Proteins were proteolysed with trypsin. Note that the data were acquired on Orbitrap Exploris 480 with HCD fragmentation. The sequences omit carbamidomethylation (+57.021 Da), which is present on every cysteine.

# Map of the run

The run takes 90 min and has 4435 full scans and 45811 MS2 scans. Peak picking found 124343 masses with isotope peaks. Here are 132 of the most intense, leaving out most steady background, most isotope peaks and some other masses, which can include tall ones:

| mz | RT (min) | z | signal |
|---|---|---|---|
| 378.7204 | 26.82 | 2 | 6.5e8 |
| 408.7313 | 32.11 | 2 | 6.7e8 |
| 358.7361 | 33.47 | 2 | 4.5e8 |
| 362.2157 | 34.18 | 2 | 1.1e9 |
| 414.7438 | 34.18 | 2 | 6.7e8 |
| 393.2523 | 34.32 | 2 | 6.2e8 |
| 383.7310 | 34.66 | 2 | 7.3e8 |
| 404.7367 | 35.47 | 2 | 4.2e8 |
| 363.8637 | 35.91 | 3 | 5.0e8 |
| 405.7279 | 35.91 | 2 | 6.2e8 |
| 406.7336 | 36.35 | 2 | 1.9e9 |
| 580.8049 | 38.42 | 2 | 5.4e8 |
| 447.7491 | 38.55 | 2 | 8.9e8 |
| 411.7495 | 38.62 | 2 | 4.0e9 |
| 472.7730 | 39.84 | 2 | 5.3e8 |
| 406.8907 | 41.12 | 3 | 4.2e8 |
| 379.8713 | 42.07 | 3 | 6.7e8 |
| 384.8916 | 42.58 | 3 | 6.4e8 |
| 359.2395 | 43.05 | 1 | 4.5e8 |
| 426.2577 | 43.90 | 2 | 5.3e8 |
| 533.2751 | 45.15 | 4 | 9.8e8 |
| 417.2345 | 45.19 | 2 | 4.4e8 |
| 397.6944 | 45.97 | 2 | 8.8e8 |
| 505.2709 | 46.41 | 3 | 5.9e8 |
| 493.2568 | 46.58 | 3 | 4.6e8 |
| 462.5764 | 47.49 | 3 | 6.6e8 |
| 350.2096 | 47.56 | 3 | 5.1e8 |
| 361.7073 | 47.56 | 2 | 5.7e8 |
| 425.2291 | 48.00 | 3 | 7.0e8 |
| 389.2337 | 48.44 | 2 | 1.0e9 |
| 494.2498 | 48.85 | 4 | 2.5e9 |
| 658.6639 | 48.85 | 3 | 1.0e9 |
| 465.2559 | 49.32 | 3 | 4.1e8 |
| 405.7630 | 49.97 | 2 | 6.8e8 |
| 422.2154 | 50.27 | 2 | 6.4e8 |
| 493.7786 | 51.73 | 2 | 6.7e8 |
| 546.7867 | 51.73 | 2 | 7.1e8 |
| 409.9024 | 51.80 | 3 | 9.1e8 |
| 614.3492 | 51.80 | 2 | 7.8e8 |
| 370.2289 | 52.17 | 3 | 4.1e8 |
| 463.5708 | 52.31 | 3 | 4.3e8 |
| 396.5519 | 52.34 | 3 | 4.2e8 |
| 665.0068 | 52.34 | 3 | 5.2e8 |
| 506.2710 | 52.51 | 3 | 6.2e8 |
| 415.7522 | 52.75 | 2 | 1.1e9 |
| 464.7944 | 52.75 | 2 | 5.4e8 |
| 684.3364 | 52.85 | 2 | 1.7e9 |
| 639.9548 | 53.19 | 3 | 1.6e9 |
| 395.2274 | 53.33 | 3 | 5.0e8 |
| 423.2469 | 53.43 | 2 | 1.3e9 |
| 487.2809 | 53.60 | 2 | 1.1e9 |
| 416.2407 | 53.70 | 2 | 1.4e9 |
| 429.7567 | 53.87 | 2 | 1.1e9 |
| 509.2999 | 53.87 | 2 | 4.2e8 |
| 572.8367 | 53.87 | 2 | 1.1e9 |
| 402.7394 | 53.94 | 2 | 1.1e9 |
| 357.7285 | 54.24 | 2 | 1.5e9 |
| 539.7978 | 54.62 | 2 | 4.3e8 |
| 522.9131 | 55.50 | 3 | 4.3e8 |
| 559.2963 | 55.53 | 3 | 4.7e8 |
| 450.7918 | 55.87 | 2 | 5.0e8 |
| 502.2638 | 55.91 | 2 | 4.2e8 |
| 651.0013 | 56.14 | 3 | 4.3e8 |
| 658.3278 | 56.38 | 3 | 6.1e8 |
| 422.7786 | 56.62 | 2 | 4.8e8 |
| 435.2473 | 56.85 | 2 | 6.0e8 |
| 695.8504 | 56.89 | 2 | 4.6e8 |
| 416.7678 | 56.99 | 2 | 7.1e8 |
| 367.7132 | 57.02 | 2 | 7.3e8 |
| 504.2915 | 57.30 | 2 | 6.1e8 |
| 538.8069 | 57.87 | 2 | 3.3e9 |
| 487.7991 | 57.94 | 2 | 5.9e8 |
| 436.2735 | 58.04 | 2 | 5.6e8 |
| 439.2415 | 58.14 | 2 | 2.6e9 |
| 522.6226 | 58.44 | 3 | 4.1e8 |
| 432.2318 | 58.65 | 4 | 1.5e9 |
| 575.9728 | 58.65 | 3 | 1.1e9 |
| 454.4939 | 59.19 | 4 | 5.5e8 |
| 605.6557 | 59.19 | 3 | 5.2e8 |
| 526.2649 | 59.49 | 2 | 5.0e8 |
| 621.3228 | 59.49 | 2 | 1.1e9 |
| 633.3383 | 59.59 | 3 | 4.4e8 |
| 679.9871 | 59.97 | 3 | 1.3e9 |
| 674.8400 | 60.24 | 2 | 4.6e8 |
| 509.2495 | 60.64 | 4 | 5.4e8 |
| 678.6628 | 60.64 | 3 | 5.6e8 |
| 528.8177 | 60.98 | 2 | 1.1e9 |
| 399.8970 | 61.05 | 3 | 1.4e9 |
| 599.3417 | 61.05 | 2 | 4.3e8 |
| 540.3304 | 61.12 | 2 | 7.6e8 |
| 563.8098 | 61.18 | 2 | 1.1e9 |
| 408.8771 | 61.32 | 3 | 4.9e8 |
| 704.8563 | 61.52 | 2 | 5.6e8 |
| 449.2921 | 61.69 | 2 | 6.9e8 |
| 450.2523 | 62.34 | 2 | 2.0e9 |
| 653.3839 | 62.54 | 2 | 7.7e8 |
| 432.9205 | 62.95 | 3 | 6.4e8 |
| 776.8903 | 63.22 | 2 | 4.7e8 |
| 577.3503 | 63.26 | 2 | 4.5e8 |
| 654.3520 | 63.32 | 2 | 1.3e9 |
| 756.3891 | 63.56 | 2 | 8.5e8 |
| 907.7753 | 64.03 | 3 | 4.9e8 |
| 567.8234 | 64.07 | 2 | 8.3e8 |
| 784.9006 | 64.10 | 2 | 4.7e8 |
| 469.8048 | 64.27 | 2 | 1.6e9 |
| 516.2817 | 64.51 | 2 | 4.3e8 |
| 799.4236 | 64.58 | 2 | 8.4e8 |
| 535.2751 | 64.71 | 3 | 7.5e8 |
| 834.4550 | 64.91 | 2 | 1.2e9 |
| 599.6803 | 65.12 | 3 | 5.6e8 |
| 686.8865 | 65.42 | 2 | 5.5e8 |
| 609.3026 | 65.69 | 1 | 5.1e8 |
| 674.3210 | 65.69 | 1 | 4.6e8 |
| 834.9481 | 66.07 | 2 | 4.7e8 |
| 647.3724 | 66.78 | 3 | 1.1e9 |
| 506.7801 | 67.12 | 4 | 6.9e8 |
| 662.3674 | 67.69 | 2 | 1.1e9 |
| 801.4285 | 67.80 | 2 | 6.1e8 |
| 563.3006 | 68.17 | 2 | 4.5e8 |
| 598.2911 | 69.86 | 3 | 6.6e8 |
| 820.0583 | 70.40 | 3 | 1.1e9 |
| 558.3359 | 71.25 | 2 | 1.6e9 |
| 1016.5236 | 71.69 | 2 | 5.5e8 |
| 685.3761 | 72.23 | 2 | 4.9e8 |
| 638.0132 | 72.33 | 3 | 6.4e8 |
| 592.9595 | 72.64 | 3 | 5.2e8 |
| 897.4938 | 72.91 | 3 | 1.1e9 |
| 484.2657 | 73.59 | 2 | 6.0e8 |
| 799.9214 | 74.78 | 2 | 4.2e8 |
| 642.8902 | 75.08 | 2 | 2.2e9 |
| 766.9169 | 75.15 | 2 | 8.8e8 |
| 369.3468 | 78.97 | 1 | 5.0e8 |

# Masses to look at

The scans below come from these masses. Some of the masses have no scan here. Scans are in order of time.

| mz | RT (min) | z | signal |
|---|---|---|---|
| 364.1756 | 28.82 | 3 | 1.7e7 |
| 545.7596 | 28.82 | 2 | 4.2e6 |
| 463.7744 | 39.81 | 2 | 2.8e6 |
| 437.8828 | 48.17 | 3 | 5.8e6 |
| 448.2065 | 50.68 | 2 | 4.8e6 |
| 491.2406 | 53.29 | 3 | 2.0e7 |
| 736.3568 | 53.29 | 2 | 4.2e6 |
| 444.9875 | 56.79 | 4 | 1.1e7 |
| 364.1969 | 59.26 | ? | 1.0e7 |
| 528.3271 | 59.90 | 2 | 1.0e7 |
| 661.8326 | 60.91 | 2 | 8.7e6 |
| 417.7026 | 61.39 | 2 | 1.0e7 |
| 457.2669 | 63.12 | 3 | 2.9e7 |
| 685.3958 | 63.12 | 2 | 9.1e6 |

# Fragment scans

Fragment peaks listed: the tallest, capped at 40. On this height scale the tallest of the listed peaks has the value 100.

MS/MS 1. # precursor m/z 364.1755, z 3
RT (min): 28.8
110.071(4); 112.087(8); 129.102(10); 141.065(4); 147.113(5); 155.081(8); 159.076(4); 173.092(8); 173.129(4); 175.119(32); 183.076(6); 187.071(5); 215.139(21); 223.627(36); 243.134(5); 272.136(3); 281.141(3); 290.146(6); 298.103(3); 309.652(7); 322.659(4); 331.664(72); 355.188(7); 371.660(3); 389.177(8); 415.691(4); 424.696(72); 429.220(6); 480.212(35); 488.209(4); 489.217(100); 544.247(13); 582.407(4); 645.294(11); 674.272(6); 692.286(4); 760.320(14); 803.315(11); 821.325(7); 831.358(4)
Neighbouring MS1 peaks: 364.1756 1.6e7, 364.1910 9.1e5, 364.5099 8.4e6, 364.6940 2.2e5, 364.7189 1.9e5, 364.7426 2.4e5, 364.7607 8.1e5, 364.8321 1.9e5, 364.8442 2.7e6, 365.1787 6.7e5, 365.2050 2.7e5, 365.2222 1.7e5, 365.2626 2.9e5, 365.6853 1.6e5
Peak assignments:
| m/z | ion |
|---|---|
| 175.12 | y1 +R |
| 290.15 | y2 +D |
| 223.63 | y3^2 +R |
| 281.14 | y4^2 +D |
| 331.66 | y5^2 +T |
| 389.18 | y6^2 +D |
| 424.70 | y7^2 +A |
| 489.22 | y8^2 +E |
| 243.13 | b2 +IE |
| 272.14 | y2-H2O |
| 429.22 | y3-NH3 |
| 544.25 | y4-NH3 |
| 645.29 | y5-NH3 |
| 322.66 | y5-H2O^2 |
| 760.32 | y6-NH3 |
| 831.36 | y7-NH3 |
| 415.69 | y7-H2O^2 |
| 480.21 | y8-H2O^2 |
| 215.14 | a2 |
| 159.08 | int. AD-CO |
| 187.07 | int. AD |
| 488.21 | int. DTDR |
| 112.09 | R-NH3 immonium |
Top hit: IEADTDRDR (0.99)

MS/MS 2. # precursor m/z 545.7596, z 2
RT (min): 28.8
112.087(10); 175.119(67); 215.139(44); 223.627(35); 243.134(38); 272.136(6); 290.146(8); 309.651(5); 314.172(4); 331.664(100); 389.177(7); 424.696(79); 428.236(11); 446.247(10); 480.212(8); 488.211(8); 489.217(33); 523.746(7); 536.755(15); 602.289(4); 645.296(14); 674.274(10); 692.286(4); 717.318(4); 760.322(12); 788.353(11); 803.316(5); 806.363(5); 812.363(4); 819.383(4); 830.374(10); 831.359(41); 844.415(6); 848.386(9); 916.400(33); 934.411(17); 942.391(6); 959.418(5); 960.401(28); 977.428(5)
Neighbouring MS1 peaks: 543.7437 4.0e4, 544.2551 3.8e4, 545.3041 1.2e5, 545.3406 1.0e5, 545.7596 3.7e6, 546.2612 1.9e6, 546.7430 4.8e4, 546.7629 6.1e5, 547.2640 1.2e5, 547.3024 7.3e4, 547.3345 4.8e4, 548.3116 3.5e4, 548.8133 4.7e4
Same neutral mass as scan 1, at another charge and at about the same time. The peaks in common include that scan's b2, y1, y2, y5^2, y6^2, y7^2 and y8^2.
Peak assignments:
| m/z | ion |
|---|---|
| 175.12 | y1 +R |
| 290.15 | y2 +D |
| 446.25 | y3 +R |
| 331.66 | y5^2 +TD |
| 389.18 | y6^2 +D |
| 848.39 | y7 +A |
| 424.70 | y7^2 |
| 977.43 | y8 +E |
| 489.22 | y8^2 |
| 243.13 | b2 +IE |
| 314.17 | b3 +A |
| 916.40 | b8 |
| 272.14 | y2-H2O |
| 428.24 | y3-H2O |
| 645.30 | y5-NH3 |
| 760.32 | y6-NH3 |
| 830.37 | y7-H2O |
| 831.36 | y7-NH3 |
| 959.42 | y8-H2O |
| 960.40 | y8-NH3 |
| 480.21 | y8-H2O^2 |
| 215.14 | a2 |
| 536.76 | p-H2O^2 |
| 488.21 | int. DTDR |
| 112.09 | R-NH3 immonium |
Top hit: IEADTDRDR (0.99)

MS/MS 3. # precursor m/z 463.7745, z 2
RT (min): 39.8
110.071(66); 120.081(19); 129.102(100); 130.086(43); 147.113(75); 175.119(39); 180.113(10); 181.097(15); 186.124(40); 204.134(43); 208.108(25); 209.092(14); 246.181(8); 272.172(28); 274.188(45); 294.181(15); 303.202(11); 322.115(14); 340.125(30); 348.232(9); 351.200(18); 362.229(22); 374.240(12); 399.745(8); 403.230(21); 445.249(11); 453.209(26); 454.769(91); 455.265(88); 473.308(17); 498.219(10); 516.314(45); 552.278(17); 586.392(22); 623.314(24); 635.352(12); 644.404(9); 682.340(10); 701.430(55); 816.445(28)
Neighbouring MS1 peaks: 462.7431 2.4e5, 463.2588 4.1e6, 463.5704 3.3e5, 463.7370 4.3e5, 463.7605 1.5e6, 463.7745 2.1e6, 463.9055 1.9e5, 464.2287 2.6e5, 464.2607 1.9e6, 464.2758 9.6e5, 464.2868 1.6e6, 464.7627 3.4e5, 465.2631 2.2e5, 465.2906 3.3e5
Peak assignments:
| m/z | ion |
|---|---|
| 175.12 | y1 +R |
| 274.19 | y2 +V |
| 403.23 | y3 +E |
| 516.31 | y4 +L |
| 644.40 | y5 +K |
| 701.43 | y6 +G |
| 399.75 | y7^2 +P |
| 208.11 | b2-H2O |
| 209.09 | b2-NH3 |
| 635.35 | b6-H2O |
| 454.77 | p-H2O^2 |
| 455.27 | p-NH3^2 |
Top hit: QPGKLEVR (0.99)

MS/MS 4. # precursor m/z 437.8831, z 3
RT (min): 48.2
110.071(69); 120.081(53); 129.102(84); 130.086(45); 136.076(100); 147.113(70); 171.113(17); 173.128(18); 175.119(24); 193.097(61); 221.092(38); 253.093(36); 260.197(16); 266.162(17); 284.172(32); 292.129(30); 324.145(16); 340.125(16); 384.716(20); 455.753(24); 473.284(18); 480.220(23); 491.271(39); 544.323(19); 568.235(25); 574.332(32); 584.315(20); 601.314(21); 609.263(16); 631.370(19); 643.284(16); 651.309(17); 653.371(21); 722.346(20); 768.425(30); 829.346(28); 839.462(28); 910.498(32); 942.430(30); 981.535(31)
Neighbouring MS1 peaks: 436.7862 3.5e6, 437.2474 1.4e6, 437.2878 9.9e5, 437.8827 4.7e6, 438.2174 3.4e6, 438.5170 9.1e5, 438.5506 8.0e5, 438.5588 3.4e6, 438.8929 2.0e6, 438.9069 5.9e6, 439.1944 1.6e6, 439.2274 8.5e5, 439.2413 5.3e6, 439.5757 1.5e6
Peak assignments:
| m/z | ion |
|---|---|
| 147.11 | y1 +K |
| 284.17 | y2 +H |
| 544.32 | y4 +FI |
| 253.09 | b2 +DH |
| 340.13 | b3 +S |
| 568.24 | b5 +ID |
| 129.10 | y1-H2O |
| 130.09 | y1-NH3 |
| 266.16 | y2-H2O |
| 110.07 | H immonium |
| 120.08 | F immonium |
Top hit: DHSIDAEFIHK (0.99)

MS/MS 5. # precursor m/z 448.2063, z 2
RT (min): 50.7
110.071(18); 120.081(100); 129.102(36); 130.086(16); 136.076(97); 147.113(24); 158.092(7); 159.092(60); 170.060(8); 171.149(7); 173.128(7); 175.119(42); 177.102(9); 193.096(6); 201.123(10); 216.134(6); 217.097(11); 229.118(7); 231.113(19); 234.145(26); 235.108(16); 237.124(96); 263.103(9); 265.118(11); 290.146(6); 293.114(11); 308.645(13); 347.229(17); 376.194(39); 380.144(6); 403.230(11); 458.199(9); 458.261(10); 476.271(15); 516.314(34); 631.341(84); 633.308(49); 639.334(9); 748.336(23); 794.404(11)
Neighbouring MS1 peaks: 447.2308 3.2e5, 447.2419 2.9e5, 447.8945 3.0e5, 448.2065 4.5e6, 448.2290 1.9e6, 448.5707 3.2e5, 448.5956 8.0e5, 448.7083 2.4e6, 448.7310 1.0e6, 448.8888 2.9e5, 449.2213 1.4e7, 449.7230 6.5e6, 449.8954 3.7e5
Peak assignments:
| m/z | ion |
|---|---|
| 175.12 | y1 +R |
| 376.19 | y4 +GSG |
| 633.31 | y6 +WA |
| 748.34 | y7 +D |
| 263.10 | b2 +FD |
| 158.09 | y1-NH3 |
| 308.65 | y6-NH3^2 |
| 235.11 | a2 |
| 120.08 | F immonium |
| 159.09 | W immonium |
Top hit: FDWAGSGR (0.95)

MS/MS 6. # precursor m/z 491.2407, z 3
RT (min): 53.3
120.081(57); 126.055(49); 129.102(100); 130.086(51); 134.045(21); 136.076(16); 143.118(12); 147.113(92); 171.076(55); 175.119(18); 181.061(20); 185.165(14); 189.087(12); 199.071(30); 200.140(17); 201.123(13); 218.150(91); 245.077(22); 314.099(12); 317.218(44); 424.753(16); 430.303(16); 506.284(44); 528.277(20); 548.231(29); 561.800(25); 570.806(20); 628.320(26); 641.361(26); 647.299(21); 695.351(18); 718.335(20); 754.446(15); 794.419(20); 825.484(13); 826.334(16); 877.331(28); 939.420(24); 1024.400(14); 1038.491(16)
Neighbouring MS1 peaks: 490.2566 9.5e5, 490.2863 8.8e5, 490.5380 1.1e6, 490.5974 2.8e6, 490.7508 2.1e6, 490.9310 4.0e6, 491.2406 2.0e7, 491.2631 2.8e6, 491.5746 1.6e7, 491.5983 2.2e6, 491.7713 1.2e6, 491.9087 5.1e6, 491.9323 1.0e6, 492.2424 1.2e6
Peak assignments:
| m/z | ion |
|---|---|
| 147.11 | y1 +K |
| 218.15 | y2 +A |
| 317.22 | y3 +V |
| 430.30 | y4 +I |
| 424.75 | y7^2 +RDF |
| 506.28 | y8^2 +Y |
| 570.81 | y9^2 +E |
| 628.32 | y10^2 +D |
| 129.10 | y1-H2O |
| 130.09 | y1-NH3 |
| 200.14 | y2-H2O |
| 201.12 | y2-NH3 |
| 561.80 | y9-H2O^2 |
| 199.07 | b2-H2O |
| 314.10 | b3-H2O |
| 877.33 | b7-H2O |
| 1024.40 | b8-H2O |
| 189.09 | a2 |
| 245.08 | int. DE |
| 120.08 | F immonium |
| 136.08 | Y immonium |
Top hit: ESDEYRDFIVAK (0.99)

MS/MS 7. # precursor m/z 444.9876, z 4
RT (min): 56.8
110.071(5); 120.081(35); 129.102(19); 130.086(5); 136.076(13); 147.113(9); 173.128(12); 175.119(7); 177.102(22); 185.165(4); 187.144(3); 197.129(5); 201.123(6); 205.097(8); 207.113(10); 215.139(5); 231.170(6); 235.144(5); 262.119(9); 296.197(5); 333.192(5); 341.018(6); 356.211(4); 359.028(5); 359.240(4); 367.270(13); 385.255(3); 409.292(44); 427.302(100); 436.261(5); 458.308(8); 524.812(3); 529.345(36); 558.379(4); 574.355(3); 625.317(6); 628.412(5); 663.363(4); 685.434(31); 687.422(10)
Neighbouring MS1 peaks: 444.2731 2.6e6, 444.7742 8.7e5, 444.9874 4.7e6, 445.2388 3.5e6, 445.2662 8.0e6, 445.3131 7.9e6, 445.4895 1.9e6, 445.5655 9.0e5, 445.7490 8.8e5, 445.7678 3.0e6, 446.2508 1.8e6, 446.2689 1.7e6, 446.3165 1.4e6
Peak assignments:
| m/z | ion |
|---|---|
| 147.11 | y1 +K |
| 574.36 | y5 |
| 356.21 | y6^2 +H |
| 129.10 | y1-H2O |
| 130.09 | y1-NH3 |
| 524.81 | y9-NH3^2 |
| 207.11 | a2 |
| 110.07 | H immonium |
| 120.08 | F immonium |
Top hit: SFQSDFQILHGEIKK (0.60)

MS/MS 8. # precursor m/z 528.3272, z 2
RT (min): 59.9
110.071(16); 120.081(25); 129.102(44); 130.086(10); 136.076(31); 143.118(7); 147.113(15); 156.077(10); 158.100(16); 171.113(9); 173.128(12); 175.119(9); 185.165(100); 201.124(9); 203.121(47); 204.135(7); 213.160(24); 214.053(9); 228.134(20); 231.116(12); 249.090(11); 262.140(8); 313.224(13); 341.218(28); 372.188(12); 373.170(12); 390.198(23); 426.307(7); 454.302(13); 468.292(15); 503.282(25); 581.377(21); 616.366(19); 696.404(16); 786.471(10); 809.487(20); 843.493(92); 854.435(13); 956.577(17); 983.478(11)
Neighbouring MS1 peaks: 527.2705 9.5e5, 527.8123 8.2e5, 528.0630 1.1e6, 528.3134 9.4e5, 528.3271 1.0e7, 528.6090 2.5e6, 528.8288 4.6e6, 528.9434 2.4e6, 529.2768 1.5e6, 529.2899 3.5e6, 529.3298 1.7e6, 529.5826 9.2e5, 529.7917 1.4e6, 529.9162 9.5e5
Peak assignments:
| m/z | ion |
|---|---|
| 147.11 | y1 +K |
| 262.14 | y2 +D |
| 390.20 | y3 +Q |
| 503.28 | y4 +I |
| 616.37 | y5 +L |
| 786.47 | y7 +GL |
| 843.49 | y8 +G |
| 956.58 | y9 +L |
| 213.16 | b2 +VL |
| 129.10 | y1-H2O |
| 130.09 | y1-NH3 |
| 372.19 | y3-H2O |
| 373.17 | y3-NH3 |
| 185.17 | a2 |
| 143.12 | int. LG-CO |
| 171.11 | int. LG |
| 228.13 | int. LGG |
| 341.22 | int. LGGL |
Top hit: VLGGLLIQDK (0.99)

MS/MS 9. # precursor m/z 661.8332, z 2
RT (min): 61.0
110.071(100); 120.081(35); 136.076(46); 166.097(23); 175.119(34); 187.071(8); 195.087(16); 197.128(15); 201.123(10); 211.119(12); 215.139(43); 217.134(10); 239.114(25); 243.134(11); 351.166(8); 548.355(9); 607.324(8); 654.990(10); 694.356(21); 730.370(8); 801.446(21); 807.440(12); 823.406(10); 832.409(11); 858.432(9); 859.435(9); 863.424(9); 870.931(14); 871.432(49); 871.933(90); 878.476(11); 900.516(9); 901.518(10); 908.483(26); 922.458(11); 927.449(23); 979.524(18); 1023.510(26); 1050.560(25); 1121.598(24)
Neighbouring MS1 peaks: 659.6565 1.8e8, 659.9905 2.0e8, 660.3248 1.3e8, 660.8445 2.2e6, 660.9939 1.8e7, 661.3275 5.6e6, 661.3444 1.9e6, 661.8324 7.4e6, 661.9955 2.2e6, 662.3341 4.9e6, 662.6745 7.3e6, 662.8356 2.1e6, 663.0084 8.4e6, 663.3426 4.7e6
Peak assignments:
| m/z | ion |
|---|---|
| 175.12 | y1 +R |
| 548.36 | y4 +FII |
| 908.48 | y8 |
| 1023.51 | y9 +D |
| 187.07 | b2 +AD |
| 120.08 | F immonium |
Top hit: ADLDGSTDFIIR (0.90)
Apparently also in the isolation window: EIGNIGSGHAATALSTMLSR [z=3] - b2 243.13, y5 607.32, y6 694.36, y7 807.44, y8 878.48, y9 979.52, y10 1050.56, y11 1121.60

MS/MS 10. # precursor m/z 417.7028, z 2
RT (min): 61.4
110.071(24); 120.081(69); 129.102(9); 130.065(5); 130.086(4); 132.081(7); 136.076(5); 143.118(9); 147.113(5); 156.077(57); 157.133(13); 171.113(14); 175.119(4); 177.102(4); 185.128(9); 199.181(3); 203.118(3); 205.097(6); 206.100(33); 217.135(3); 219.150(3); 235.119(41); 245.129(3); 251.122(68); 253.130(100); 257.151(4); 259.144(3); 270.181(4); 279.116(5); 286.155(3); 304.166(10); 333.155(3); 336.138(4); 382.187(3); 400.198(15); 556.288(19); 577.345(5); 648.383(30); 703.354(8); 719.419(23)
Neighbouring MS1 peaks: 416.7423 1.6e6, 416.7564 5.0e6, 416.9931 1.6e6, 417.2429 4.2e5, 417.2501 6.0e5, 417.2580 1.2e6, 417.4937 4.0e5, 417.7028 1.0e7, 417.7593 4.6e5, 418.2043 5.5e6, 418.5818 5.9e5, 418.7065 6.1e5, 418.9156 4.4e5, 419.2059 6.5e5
Peak assignments:
| m/z | ion |
|---|---|
| 156.08 | y1 +H |
| 253.13 | y2 +P |
| 400.20 | y3 +F |
| 556.29 | y5 +GV |
| 703.35 | y6 +F |
| 279.12 | b2 +MF |
| 336.14 | b3 +G |
| 235.12 | y2-H2O |
| 382.19 | y3-H2O |
| 251.12 | a2 |
| 177.10 | int. FG-CO |
| 205.10 | int. FG |
| 217.14 | int. FP-CO |
| 245.13 | int. FP |
| 304.17 | int. FGV |
| 110.07 | H immonium |
| 120.08 | F immonium |
Top hit: MFGVFPH (0.99)

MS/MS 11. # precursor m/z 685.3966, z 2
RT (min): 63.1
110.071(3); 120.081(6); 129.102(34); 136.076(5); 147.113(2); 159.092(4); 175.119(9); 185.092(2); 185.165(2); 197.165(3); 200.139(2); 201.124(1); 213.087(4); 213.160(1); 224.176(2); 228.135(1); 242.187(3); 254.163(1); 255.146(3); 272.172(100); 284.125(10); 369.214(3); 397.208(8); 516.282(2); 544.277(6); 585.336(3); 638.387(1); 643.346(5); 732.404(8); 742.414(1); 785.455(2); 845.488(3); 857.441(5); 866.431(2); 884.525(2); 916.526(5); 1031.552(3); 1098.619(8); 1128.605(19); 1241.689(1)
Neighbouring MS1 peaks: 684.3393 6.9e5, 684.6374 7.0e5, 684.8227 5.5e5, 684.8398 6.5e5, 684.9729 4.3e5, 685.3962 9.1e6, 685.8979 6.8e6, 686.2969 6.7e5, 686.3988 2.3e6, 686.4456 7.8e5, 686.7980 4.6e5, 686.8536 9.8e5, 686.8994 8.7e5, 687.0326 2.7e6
Peak assignments:
| m/z | ion |
|---|---|
| 175.12 | y1 +R |
| 272.17 | y2 +P |
| 585.34 | y5 +VVD |
| 732.40 | y6 +F |
| 845.49 | y7 +L |
| 916.53 | y8 +A |
| 1031.55 | y9 +D |
| 516.28 | y9^2 |
| 1128.61 | y10 +P |
| 1241.69 | y11 +L |
| 242.19 | b2 +KL |
| 638.39 | b6 |
| 785.46 | b7 +F |
| 884.53 | b8 +V |
| 1098.62 | b10 +VD |
| 254.16 | y2-H2O |
| 255.15 | y2-NH3 |
| 224.18 | b2-H2O |
| 185.09 | int. PD-CO |
| 213.09 | int. PD |
| 284.13 | int. PDA |
| 397.21 | int. LPDA |
| 544.28 | int. PDALF |
| 643.35 | int. PDALFV |
| 120.08 | F immonium |
Top hit: KLPDALFVVDPR (0.99)

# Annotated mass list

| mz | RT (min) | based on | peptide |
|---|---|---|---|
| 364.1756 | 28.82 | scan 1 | IEADTDRDR |
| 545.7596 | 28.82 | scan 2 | IEADTDRDR |
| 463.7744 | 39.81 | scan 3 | QPGKLEVR |
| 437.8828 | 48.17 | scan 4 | DHSIDAEFIHK |
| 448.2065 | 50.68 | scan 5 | FDWAGSGR |
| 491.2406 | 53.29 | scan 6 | ESDEYRDFIVAK |
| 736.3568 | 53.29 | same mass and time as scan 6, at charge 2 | ESDEYRDFIVAK |
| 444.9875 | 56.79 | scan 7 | SFQSDFQILHGEIKK (uncertain) |
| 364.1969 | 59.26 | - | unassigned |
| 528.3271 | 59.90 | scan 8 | VLGGLLIQDK |
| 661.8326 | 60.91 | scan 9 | ADLDGSTDFIIR |
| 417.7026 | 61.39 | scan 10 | MFGVFPH |
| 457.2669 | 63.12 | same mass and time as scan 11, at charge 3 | KLPDALFVVDPR |
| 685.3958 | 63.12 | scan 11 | KLPDALFVVDPR |